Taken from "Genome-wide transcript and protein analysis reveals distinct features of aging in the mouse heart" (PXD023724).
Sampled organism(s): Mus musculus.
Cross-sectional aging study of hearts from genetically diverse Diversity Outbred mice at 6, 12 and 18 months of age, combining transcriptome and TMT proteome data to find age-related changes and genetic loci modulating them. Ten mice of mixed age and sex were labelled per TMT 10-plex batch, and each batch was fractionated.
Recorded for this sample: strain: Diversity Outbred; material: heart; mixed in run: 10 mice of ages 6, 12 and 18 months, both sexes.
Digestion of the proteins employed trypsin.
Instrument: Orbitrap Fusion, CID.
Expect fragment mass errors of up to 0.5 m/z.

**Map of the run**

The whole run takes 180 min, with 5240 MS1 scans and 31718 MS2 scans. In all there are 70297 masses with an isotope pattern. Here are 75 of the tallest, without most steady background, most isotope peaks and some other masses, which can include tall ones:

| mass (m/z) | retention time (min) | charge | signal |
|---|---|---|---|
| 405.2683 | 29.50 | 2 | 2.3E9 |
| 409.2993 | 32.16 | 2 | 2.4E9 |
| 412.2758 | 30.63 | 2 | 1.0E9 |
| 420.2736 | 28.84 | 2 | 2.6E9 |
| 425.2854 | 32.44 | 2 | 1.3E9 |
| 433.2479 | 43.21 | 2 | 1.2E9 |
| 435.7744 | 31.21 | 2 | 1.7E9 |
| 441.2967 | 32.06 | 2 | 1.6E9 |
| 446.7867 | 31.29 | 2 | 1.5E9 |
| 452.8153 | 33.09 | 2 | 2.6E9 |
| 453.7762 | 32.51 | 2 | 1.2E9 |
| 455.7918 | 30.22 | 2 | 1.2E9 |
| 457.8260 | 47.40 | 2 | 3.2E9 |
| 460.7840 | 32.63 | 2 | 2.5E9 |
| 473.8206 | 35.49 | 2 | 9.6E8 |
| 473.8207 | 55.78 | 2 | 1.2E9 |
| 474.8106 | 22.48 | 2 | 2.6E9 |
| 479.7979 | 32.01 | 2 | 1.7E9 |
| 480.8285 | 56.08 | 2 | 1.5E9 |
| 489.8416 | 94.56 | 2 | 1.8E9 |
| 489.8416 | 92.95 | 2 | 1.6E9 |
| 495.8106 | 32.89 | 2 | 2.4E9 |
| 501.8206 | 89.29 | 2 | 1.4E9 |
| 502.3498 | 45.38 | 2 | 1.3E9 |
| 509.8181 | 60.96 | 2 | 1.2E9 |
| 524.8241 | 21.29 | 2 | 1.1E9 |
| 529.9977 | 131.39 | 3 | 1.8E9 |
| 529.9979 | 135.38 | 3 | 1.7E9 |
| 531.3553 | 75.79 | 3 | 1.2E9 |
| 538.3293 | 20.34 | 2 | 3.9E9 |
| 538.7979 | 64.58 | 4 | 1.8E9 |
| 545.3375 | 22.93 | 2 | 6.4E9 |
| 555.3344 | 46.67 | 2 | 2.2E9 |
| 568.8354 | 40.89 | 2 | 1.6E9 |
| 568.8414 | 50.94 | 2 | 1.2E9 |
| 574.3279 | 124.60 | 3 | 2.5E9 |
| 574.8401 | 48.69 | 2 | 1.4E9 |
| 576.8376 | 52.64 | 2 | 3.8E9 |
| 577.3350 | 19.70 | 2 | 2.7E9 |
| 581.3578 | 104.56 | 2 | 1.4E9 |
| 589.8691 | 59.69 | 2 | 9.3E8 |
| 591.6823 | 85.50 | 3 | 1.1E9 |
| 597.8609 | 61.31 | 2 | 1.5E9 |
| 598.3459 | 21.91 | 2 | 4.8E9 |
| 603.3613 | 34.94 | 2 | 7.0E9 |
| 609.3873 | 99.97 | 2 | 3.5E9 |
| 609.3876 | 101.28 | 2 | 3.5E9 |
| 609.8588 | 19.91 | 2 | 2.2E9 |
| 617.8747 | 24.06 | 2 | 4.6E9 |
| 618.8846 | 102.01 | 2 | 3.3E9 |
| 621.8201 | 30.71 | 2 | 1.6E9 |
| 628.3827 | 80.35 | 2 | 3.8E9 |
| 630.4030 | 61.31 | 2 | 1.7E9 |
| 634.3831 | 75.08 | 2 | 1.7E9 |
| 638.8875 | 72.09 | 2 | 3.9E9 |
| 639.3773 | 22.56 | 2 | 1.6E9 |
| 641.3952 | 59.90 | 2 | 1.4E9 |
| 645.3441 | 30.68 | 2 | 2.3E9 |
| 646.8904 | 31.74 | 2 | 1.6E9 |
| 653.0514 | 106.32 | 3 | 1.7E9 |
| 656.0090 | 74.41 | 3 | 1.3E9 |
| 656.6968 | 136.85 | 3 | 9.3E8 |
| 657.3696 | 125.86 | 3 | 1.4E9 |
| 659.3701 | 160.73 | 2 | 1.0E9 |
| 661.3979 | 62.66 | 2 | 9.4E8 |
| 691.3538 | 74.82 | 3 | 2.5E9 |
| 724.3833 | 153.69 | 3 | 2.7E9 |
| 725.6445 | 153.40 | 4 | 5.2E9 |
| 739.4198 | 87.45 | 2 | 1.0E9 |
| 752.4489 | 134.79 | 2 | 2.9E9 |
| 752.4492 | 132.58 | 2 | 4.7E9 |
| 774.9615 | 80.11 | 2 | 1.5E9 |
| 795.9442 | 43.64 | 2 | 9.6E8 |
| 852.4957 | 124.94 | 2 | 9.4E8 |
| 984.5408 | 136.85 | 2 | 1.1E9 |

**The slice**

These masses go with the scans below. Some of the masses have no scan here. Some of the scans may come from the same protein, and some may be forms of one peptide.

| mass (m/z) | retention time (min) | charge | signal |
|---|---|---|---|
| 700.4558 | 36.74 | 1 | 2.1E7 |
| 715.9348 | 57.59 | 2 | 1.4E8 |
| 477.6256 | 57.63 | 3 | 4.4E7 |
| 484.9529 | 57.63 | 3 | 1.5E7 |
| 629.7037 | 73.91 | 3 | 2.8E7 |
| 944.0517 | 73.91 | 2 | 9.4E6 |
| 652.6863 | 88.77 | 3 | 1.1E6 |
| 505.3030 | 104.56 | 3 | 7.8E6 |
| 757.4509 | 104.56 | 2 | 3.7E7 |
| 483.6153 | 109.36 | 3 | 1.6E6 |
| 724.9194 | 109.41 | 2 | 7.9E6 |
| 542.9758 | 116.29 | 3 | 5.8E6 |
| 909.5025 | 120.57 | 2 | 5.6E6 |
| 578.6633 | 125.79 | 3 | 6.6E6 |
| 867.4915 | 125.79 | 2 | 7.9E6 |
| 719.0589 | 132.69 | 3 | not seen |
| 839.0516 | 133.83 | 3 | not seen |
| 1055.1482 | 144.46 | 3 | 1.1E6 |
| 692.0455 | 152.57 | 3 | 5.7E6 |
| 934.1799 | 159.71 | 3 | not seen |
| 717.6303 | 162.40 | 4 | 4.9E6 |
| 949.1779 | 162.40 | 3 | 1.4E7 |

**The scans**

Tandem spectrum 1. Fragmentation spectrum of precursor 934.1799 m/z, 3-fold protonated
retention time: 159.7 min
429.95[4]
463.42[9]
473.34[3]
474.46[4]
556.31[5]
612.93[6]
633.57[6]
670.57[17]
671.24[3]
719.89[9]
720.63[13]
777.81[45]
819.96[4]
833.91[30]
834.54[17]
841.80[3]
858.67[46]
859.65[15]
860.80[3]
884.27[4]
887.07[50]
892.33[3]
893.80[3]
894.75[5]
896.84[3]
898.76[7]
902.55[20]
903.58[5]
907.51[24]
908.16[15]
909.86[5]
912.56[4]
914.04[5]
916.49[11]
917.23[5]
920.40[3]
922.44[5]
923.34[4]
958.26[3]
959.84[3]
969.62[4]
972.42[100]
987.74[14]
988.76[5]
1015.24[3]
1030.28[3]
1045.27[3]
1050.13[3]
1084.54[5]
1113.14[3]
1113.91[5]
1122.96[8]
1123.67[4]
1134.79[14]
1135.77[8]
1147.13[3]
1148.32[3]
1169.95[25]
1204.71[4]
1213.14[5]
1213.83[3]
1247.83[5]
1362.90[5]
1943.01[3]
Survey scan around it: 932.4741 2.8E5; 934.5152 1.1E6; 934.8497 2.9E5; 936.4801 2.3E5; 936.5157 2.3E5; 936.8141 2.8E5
Peptide: [TMT6plex]-QLVQHFEIDVDIFEPQGISK[TMT6plex]
Confidence in the match: firm
Marked peaks: {"y(2)": 463.42, "y(4)": 633.57, "y(6)": 858.67, "y(6) 2+": 429.95, "y(7)": 987.74, "y(8)": 1134.79, "y(9)": 1247.83, "y(10)": 1362.90, "b(8) 2+": 612.93, "b(10) 2+": 719.89, "b(12) 2+": 833.91, "b(13) 2+": 907.51, "b(14)": 1943.01, "b(14) 2+": 972.42, "b(17) 2+": 1113.14, "b(18) 2+": 1169.95, "y(7)-H2O": 969.62, "b(13)-H2O 2+": 898.76, "b(9) 2+ or a(4)": 670.57, "b(11) 2+ or y(18) 3+": 777.81, "y(6) M+1": 859.65, "y(7) M+1": 988.76, "y(8) M+1": 1135.77}

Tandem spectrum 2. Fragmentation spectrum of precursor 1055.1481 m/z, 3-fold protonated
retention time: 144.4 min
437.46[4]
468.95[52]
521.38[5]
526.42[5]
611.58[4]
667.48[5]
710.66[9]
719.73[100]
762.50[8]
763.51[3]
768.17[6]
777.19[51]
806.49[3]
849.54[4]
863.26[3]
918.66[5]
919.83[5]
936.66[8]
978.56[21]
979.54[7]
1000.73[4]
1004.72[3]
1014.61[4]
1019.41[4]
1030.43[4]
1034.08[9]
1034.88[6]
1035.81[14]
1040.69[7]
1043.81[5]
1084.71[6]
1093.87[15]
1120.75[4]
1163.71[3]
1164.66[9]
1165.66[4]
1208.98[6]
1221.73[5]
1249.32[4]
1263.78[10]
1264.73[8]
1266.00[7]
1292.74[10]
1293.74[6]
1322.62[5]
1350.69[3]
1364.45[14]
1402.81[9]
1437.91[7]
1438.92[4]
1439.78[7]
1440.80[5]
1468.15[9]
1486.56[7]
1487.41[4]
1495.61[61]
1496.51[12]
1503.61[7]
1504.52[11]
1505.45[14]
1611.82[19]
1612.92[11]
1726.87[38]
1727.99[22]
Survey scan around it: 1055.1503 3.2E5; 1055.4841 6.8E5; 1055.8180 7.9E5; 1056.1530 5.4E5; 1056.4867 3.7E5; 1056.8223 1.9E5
Peptide: [TMT6plex]-MC[Carbamidomethyl]INTEWGAFGDDGSLEDIRTEFDR
Confidence in the match: firm
Marked peaks: {"y(3)": 437.46, "y(5)": 667.48, "y(7) 2+": 468.95, "y(8) 2+": 526.42, "y(12) 2+": 719.73, "y(13) 2+": 777.19, "y(15) 2+": 863.26, "y(18) 2+": 1000.73, "y(19) 2+": 1093.87, "b(2)": 521.38, "b(5)": 849.54, "b(6)": 978.56, "b(7)": 1164.66, "b(8)": 1221.73, "b(9)": 1292.74, "b(10)": 1439.78, "b(12)": 1611.82, "b(13)": 1726.87, "b(20) 2+": 1249.32, "b(22) 2+": 1364.45, "b(24) 2+": 1495.61, "y(7)-H2O": 918.66, "y(9)-NH3": 1163.71, "y(12)-H2O 2+": 710.66, "y(19)-H2O 2+": 1084.71, "b(6) M+1": 979.54, "b(7) M+1": 1165.66, "b(10) M+1": 1440.80, "b(12) M+1": 1612.92, "b(13) M+1": 1727.99}

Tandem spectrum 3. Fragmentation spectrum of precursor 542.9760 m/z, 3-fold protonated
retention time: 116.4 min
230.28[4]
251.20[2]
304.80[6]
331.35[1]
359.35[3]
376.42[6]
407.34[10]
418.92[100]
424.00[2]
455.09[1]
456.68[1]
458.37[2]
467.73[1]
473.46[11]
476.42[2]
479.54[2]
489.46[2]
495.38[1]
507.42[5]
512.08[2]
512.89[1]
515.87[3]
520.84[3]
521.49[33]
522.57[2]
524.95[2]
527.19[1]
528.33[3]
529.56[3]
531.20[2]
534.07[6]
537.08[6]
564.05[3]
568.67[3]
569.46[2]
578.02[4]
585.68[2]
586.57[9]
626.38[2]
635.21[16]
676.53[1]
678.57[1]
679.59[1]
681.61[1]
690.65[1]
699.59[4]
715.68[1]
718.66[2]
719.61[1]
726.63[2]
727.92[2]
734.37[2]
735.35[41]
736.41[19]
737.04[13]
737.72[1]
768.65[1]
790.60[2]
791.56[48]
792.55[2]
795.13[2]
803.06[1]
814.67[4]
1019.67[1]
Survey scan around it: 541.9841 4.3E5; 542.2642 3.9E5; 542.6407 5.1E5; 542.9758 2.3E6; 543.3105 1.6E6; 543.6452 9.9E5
Peptide: [TMT6plex]-EVAFDVEIPK[TMT6plex] with a sodium ion in place of a proton (+21.982 Da); the site is not settled
Confidence in the match: good
Marked peaks: {"y(1)": 376.42, "y(2)": 473.46, "y(3)": 586.57, "y(5)": 814.67, "y(6) 2+": 476.42, "y(9) 2+": 635.21, "b(3)": 529.56, "b(5) 2+": 407.34, "b(7) 2+": 521.49, "b(8) 2+": 578.02}

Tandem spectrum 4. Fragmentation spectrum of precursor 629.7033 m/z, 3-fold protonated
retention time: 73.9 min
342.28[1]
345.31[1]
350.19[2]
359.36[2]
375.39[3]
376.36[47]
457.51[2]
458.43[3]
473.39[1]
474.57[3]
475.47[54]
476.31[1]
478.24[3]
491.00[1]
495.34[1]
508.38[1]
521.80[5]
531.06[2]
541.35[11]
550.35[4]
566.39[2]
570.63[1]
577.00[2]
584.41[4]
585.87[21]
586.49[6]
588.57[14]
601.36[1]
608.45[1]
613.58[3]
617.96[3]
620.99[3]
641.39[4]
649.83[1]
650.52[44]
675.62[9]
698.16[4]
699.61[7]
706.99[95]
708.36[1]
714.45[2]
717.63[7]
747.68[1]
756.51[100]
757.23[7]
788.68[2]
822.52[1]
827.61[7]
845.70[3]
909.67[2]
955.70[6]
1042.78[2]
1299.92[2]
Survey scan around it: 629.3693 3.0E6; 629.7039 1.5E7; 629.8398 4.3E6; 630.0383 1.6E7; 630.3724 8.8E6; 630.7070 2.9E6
Peptide: [TMT6plex]-EVQLQQSGAELVK[TMT6plex]
Confidence in the match: firm
Marked peaks: {"y(1)": 376.36, "y(2)": 475.47, "y(3)": 588.57, "y(4)": 717.63, "y(5)": 788.68, "y(6)": 845.70, "b(3)": 586.49, "b(5)": 827.61, "b(6)": 955.70, "b(8) 2+": 550.35, "b(10) 2+": 650.52, "b(11) 2+": 706.99, "b(12) 2+": 756.51, "b(8)-H2O 2+": 541.35, "b(9)-H2O 2+": 577.00, "b(10)-H2O 2+": 641.39, "b(11)-H2O 2+": 698.16, "b(9) 2+ or y(9)-H2O 2+": 585.87, "y(2) M+1": 476.31}

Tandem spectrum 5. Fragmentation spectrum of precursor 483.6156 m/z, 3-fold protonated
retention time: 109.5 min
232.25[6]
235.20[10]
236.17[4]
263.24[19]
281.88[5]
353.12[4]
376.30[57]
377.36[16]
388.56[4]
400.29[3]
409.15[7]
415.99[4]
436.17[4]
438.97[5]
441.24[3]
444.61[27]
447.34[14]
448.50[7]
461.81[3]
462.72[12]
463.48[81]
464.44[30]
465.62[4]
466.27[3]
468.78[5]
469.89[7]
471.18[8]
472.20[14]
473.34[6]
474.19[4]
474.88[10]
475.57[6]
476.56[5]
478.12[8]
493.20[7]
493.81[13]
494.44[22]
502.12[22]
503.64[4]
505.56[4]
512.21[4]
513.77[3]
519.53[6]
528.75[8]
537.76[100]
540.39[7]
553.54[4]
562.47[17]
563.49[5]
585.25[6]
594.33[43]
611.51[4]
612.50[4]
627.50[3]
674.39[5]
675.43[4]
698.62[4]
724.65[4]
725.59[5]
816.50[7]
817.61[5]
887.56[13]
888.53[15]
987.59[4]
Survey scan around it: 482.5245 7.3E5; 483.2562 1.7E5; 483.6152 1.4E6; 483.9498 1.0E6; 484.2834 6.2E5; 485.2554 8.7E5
Peptide: DFLAGGIAAAVSK[TMT6plex]
Confidence in the match: firm
Marked peaks: {"y(2)": 463.48, "y(3)": 562.47, "y(7)": 888.53, "y(9) 2+": 502.12, "y(11) 2+": 594.33, "b(2)": 263.24, "b(4)": 447.34, "b(7)": 674.39, "b(9)": 816.50, "b(10)": 887.56, "b(10) 2+": 444.61, "b(11) 2+": 493.81, "a(2)": 235.20, "b(3) or y(1)": 376.30, "y(10) 2+ or b(12) 2+": 537.76, "y(2) M+1": 464.44, "y(3) M+1": 563.49, "b(9) M+1": 817.61}

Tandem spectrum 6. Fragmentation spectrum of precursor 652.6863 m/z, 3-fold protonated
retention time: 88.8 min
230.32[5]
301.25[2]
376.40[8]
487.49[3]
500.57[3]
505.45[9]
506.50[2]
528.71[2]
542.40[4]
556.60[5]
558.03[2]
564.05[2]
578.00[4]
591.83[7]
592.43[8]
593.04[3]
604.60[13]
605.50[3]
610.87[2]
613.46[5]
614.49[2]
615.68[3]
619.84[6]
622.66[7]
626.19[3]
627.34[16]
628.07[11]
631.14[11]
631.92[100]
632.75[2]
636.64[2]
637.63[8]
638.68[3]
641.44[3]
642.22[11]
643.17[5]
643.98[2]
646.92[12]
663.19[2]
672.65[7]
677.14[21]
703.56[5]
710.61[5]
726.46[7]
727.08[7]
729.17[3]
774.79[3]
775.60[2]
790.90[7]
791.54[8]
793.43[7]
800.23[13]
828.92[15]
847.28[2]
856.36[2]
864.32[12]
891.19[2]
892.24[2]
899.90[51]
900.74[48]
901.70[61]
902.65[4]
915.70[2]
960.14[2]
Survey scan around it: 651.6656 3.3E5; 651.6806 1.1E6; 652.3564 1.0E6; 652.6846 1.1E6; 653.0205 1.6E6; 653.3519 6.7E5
Peptide: no reliable match

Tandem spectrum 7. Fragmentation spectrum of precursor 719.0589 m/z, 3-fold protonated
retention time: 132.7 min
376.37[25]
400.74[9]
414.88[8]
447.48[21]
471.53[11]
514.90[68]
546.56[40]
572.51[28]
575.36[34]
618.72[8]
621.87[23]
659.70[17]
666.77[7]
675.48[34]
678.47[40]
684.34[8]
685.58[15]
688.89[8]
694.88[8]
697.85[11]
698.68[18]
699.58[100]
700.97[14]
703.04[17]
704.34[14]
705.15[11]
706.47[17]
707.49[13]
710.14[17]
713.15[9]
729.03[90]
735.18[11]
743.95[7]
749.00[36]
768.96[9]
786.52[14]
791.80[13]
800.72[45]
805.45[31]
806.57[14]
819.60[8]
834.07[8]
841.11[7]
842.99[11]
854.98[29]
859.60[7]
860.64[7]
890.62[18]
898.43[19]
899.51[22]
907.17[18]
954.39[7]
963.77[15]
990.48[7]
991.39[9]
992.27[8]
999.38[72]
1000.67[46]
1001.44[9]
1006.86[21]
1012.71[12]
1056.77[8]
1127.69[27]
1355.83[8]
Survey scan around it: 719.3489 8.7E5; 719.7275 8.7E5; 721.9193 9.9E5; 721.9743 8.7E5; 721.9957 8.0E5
Peptide: [TMT6plex]-LQLDSPEDAEFIVAK[TMT6plex] plus a sodium ion in place of a proton (+21.982 Da), site not determined
Confidence in the match: good
Marked peaks: {"y(1)": 376.37, "y(2)": 447.48, "y(3)": 546.56, "y(4)": 659.70, "y(7)": 1006.86, "y(8) 2+": 572.51, "y(10) 2+": 685.58, "y(11) 2+": 729.03, "y(13) 2+": 842.99, "y(14) 2+": 907.17, "b(2)": 471.53, "b(4)": 699.58, "b(7)": 1012.71, "b(8) 2+": 575.36, "b(10) 2+": 675.48, "b(11) 2+": 749.00, "b(12) 2+": 805.45, "b(13) 2+": 854.98, "b(14) 2+": 890.62, "y(13)-H2O 2+": 834.07, "b(5) or y(12) 2+": 786.52}

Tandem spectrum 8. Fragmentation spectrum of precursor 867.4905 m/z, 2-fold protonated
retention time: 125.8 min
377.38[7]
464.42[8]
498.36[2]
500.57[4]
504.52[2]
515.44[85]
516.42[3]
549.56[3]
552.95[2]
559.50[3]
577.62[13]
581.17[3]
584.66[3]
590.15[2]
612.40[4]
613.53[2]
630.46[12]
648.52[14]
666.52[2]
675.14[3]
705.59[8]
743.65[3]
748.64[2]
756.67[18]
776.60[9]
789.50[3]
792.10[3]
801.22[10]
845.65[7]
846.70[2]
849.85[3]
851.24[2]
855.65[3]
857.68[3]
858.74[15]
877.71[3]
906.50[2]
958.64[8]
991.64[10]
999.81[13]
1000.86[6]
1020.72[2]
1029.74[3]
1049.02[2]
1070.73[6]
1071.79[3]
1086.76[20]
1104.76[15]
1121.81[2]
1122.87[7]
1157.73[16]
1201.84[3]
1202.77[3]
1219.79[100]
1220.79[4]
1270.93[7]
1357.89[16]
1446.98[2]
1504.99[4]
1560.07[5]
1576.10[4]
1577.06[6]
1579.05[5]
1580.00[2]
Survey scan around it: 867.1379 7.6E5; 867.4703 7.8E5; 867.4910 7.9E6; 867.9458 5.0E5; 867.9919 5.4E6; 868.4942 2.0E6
Peptide: [TMT6plex]-FSLAGATNLN[Deamidated]GGLLR
Confidence in the match: firm
Marked peaks: {"y(5)": 515.44, "y(6)": 630.46, "y(7)": 743.65, "y(8)": 857.68, "y(9)": 958.64, "y(10)": 1029.74, "y(11)": 1086.76, "y(12)": 1157.73, "y(13)": 1270.93, "y(14)": 1357.89, "b(1)": 377.38, "b(2)": 464.42, "b(3)": 577.62, "b(4)": 648.52, "b(5)": 705.59, "b(6)": 776.60, "b(7)": 877.71, "b(8)": 991.64, "b(9)": 1104.76, "b(10)": 1219.79, "b(13)": 1446.98, "b(14)": 1560.07, "y(5)-NH3": 498.36, "y(6)-H2O": 612.40, "b(3)-H2O": 559.50, "b(10)-H2O": 1201.84, "a(3)": 549.56, "a(6)": 748.64, "p-H2O 2+": 858.74, "y(5) M+1": 516.42, "b(10) M+1": 1220.79}

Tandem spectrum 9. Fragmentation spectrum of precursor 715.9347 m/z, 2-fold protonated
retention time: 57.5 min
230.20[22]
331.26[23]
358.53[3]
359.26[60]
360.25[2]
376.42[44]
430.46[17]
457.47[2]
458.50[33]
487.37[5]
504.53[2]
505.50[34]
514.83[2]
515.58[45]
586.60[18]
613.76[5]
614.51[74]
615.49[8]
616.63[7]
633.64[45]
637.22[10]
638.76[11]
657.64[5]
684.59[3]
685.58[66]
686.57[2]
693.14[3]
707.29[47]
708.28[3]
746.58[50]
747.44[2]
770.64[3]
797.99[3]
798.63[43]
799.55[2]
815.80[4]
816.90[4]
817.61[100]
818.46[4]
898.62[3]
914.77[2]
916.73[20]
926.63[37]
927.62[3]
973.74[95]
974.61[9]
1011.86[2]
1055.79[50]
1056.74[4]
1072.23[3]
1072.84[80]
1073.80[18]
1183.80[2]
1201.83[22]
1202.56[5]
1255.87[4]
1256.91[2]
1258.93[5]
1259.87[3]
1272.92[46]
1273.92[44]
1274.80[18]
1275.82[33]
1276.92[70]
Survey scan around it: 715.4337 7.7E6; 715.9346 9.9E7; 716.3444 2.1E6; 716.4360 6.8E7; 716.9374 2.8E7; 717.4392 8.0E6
Peptide: [TMT6plex]-EVGVALQEK[TMT6plex]
Confidence in the match: firm
Marked peaks: {"y(1)": 376.42, "y(2)": 505.50, "y(3)": 633.64, "y(4)": 746.58, "y(5)": 817.61, "y(6)": 916.73, "y(7)": 973.74, "y(8)": 1072.84, "b(1)": 359.26, "b(2)": 458.50, "b(3)": 515.58, "b(4)": 614.51, "b(5)": 685.58, "b(6)": 798.63, "b(7)": 926.63, "b(8)": 1055.79, "a(1)": 331.26, "a(2)": 430.46, "a(4)": 586.60, "a(5)": 657.64, "a(6)": 770.64, "p-H2O 2+": 707.29, "b(1) M+1": 360.25, "b(5) M+1": 686.57, "y(4) M+1": 747.44, "y(5) M+1": 818.46, "b(7) M+1": 927.62, "y(7) M+1": 974.61, "b(8) M+1": 1056.74, "y(8) M+1": 1073.80}

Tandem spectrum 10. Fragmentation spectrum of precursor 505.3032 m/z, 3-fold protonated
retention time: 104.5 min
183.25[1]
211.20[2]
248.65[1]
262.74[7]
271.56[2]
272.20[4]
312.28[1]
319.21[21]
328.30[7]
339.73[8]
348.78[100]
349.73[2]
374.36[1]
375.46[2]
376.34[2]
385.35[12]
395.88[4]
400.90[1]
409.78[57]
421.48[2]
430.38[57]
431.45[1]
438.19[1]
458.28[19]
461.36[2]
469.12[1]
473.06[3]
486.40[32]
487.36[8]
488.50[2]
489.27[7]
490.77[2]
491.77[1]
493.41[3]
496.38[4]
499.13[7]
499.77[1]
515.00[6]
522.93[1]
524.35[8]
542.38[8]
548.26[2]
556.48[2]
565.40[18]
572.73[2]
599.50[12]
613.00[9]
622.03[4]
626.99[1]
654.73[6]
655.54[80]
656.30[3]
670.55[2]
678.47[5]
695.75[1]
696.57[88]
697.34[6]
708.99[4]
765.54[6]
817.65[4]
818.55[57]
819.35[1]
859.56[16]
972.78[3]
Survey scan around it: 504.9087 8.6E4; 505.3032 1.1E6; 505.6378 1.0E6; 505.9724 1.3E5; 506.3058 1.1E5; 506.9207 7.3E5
Peptide: [TMT6plex]-NPTIYPLTLPR
Confidence in the match: firm
Marked peaks: {"y(2)": 272.20, "y(3)": 385.35, "y(4)": 486.40, "y(5)": 599.50, "y(6)": 696.57, "y(6) 2+": 348.78, "y(7)": 859.56, "y(7) 2+": 430.38, "y(8)": 972.78, "b(3)": 542.38, "b(4)": 655.54, "b(5)": 818.55, "b(5) 2+": 409.78, "b(6) 2+": 458.28, "b(7) 2+": 515.00, "b(8) 2+": 565.40, "b(9) 2+": 622.03, "y(6)-H2O": 678.47, "y(6)-H2O 2+": 339.73, "y(7)-H2O 2+": 421.48, "b(3)-H2O": 524.35, "b(9)-H2O 2+": 613.00, "y(4) M+1": 487.36, "b(5) M+1": 819.35}

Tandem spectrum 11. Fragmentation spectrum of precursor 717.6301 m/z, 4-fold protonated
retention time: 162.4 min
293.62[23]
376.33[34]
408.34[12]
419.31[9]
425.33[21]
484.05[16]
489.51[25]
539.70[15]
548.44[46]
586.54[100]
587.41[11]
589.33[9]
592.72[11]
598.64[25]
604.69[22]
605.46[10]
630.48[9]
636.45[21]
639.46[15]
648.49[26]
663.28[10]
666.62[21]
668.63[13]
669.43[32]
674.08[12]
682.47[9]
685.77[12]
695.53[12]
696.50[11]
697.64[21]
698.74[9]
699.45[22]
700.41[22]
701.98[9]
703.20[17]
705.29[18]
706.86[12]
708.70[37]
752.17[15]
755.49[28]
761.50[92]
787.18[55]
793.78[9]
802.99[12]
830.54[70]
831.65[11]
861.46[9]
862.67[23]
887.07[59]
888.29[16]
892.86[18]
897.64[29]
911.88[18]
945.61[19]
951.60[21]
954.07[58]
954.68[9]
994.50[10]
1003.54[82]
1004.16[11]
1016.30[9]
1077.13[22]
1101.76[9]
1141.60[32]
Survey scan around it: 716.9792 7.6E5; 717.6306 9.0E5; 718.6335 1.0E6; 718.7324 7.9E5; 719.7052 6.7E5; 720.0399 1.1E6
Peptide: no reliable match

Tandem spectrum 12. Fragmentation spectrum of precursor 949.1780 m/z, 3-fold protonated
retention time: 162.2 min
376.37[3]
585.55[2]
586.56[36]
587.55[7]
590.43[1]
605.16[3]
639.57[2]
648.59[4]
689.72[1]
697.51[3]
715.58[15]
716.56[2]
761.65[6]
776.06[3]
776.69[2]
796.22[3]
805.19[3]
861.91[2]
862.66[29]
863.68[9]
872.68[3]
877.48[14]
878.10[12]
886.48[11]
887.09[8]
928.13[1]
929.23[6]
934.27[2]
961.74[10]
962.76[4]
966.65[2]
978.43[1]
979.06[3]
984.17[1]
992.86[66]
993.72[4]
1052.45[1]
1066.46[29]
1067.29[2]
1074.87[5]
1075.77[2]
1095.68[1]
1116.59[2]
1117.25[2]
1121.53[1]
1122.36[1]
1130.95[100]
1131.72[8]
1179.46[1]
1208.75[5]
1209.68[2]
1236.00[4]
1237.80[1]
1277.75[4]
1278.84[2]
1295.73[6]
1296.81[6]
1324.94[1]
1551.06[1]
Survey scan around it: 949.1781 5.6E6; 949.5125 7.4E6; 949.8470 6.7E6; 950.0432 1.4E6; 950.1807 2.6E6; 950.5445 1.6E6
Peptide: [TMT6plex]-WLHGNEELSPESYLVFEPLK[TMT6plex]
Confidence in the match: firm
Marked peaks: {"y(1)": 376.37, "y(3)": 586.56, "y(4)": 715.58, "y(5)": 862.66, "y(6)": 961.74, "y(7)": 1074.87, "y(9)": 1324.94, "y(11)": 1551.06, "y(11) 2+": 776.06, "b(6)": 966.65, "b(7)": 1095.68, "b(8)": 1208.75, "b(8) 2+": 605.16, "b(9)": 1295.73, "b(11) 2+": 761.65, "b(13) 2+": 886.48, "b(15) 2+": 992.86, "b(16) 2+": 1066.46, "b(17) 2+": 1130.95, "b(19) 2+": 1236.00, "b(9)-H2O": 1277.75, "b(13)-H2O 2+": 877.48, "b(14)-H2O 2+": 934.27, "y(3) M+1": 587.55, "y(4) M+1": 716.56, "y(5) M+1": 863.68, "y(6) M+1": 962.76, "y(7) M+1": 1075.77, "b(8) M+1": 1209.68, "b(9)-H2O M+1": 1278.84, "b(9) M+1": 1296.81}

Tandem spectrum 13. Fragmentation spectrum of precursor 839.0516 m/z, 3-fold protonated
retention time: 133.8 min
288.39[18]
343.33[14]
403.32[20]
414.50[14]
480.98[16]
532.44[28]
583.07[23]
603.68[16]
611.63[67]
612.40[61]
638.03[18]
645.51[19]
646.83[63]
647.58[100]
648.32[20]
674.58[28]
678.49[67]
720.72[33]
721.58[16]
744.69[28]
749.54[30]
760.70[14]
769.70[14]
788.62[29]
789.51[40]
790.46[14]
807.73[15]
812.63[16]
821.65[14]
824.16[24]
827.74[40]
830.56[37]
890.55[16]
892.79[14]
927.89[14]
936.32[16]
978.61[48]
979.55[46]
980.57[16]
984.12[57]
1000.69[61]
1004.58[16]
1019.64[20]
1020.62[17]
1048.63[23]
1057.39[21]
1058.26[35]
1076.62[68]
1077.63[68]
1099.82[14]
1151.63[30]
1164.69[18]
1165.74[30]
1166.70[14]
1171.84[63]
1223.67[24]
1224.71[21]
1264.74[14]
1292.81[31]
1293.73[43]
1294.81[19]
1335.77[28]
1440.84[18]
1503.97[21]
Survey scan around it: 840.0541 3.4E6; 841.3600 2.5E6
Compared with scan 2, the neutral mass is about 648.29 Da lighter. The peaks in common include that scan's b(6), b(7) and b(9). Shifted by that mass, divided by the ion's charge: that scan's y(19) 2+ to 769.70 (y(14) 2+ here).
Peptide: [TMT6plex]-MC[Carbamidomethyl]INTEWGAFGDDGSLEDIR
Confidence in the match: firm
Marked peaks: {"y(2)": 288.39, "y(3)": 403.32, "y(4)": 532.44, "y(5)": 645.51, "y(7)": 789.51, "y(9)": 1019.64, "y(10)": 1076.62, "y(11)": 1223.67, "y(14) 2+": 769.70, "b(6)": 978.61, "b(7)": 1164.69, "b(7) 2+": 583.07, "b(9)": 1292.81, "b(10) 2+": 720.72, "b(14) 2+": 892.79, "b(15) 2+": 936.32, "b(17) 2+": 1057.39, "a(9)": 1264.74, "y(7) M+1": 790.46, "y(11) M+1": 1224.71}

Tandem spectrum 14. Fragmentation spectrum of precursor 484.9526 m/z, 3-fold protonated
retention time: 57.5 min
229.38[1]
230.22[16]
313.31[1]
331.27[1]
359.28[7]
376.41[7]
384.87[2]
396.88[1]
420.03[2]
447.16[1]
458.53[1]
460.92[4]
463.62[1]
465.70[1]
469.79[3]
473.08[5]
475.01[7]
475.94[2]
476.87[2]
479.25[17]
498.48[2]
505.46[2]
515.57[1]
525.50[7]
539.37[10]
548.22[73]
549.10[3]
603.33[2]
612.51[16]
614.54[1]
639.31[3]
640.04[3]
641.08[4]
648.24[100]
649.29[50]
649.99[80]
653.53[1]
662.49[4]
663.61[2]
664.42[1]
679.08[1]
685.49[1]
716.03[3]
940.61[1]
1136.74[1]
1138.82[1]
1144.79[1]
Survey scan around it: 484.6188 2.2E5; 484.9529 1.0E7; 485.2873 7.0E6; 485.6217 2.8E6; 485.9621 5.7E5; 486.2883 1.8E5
Peptide: [TMT6plex]-EVGVALQEK[TMT6plex] plus a sodium ion in place of a proton (+21.982 Da), site not determined
Confidence in the match: good
Marked peaks: {"y(6) 2+": 469.79, "y(7) 2+": 498.48, "y(8) 2+": 548.22, "b(8) 2+": 539.37, "y(6)-H2O 2+": 460.92, "p-H2O 3+": 479.25}

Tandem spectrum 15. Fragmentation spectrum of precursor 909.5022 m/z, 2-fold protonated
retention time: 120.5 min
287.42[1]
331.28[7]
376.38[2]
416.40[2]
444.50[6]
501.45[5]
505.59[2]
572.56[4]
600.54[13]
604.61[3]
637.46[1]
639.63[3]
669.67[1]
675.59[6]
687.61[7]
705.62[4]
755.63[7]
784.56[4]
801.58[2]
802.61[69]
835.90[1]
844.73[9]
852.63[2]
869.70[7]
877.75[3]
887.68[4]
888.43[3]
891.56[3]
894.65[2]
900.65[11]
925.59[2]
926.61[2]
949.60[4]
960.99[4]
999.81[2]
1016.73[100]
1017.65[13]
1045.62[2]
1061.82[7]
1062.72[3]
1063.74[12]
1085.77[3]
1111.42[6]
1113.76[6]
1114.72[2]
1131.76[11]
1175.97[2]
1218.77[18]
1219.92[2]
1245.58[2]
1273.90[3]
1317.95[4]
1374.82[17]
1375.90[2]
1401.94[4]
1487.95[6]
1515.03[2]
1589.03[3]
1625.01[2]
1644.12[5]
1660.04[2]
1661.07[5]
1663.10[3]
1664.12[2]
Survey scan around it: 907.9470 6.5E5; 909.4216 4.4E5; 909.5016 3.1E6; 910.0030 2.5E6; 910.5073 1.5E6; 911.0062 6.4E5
Peptide: [TMT6plex]-TIGVSN[Deamidated]FNPLQIER
Confidence in the match: firm
Marked peaks: {"y(6)": 755.63, "y(7)": 869.70, "y(8)": 1016.73, "y(9)": 1131.76, "y(10)": 1218.77, "y(11)": 1317.95, "y(12)": 1374.82, "y(13)": 1487.95, "b(1)": 331.28, "b(2)": 444.50, "b(3)": 501.45, "b(4)": 600.54, "b(5)": 687.61, "b(6)": 802.61, "b(7)": 949.60, "b(8)": 1063.74, "b(10)": 1273.90, "b(11)": 1401.94, "b(12)": 1515.03, "b(13)": 1644.12, "y(7)-NH3": 852.63, "y(9)-H2O": 1113.76, "b(6)-H2O": 784.56, "a(4)": 572.56, "p-H2O 2+": 900.65, "y(8) M+1": 1017.65, "y(10) M+1": 1219.92, "y(12) M+1": 1375.90}

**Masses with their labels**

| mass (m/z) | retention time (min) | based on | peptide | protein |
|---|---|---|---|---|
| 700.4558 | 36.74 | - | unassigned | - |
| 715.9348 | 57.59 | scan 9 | [TMT6plex]-EVGVALQEK[TMT6plex] | Akr1b1 |
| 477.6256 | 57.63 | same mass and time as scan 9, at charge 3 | [TMT6plex]-EVGVALQEK[TMT6plex] | Akr1b1 |
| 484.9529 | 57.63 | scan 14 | [TMT6plex]-EVGVALQEK[TMT6plex] with a sodium ion in place of a proton (+21.982 Da) (unlocalised) | Akr1b1 |
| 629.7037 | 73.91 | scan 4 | [TMT6plex]-EVQLQQSGAELVK[TMT6plex] | Igh |
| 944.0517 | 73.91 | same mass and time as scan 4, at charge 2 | [TMT6plex]-EVQLQQSGAELVK[TMT6plex] | Igh |
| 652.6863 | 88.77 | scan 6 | unassigned | - |
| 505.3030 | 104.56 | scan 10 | [TMT6plex]-NPTIYPLTLPR | Igh |
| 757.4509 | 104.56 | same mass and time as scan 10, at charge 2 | [TMT6plex]-NPTIYPLTLPR | Igh |
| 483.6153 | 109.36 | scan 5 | DFLAGGIAAAVSK[TMT6plex] | Slc25a4 |
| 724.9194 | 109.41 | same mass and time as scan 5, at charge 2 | DFLAGGIAAAVSK[TMT6plex] | Slc25a4 |
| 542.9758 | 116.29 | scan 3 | [TMT6plex]-EVAFDVEIPK[TMT6plex], carrying a sodium ion in place of a proton (+21.982 Da) at an undetermined site | Itih1 |
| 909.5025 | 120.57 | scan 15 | [TMT6plex]-TIGVSN[Deamidated]FNPLQIER | Akr1b1 |
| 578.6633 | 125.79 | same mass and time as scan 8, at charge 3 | [TMT6plex]-FSLAGATNLN[Deamidated]GGLLR | Itih1 |
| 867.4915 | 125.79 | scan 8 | [TMT6plex]-FSLAGATNLN[Deamidated]GGLLR | Itih1 |
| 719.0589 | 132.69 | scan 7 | [TMT6plex]-LQLDSPEDAEFIVAK[TMT6plex] with a sodium ion in place of a proton (+21.982 Da) (unlocalised) | Psmd3 |
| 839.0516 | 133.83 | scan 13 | [TMT6plex]-MC[Carbamidomethyl]INTEWGAFGDDGSLEDIR | Hk1 |
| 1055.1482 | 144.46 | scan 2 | [TMT6plex]-MC[Carbamidomethyl]INTEWGAFGDDGSLEDIRTEFDR | Hk1 |
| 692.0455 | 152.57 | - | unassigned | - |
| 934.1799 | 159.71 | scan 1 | [TMT6plex]-QLVQHFEIDVDIFEPQGISK[TMT6plex] | Itih1 |
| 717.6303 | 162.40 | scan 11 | unassigned | - |
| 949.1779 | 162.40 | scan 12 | [TMT6plex]-WLHGNEELSPESYLVFEPLK[TMT6plex] | Igh |

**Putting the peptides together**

- Scans 1, 3 and 8: 3 peptides of Inter-alpha-trypsin inhibitor heavy chain H1 (Itih1, Q61702). These scans cover residues 81-90, 182-201 and 359-373 of its 907 residues.
- Scans 2 and 13: 2 peptides of Hexokinase-1 (Hk1, P17710). These scans cover residues 311-335 of its 974 residues.
- Scans 4, 10 and 12: 3 peptides of Igh protein (Igh, Q58E61). These scans cover residues 20-32, 146-156 and 396-415 of its 485 residues.
- Scans 9, 14 and 15: 2 peptides of Aldo-keto reductase family 1 member B1 (Akr1b1, P45376). These scans cover residues 54-62 and 156-169 of its 316 residues.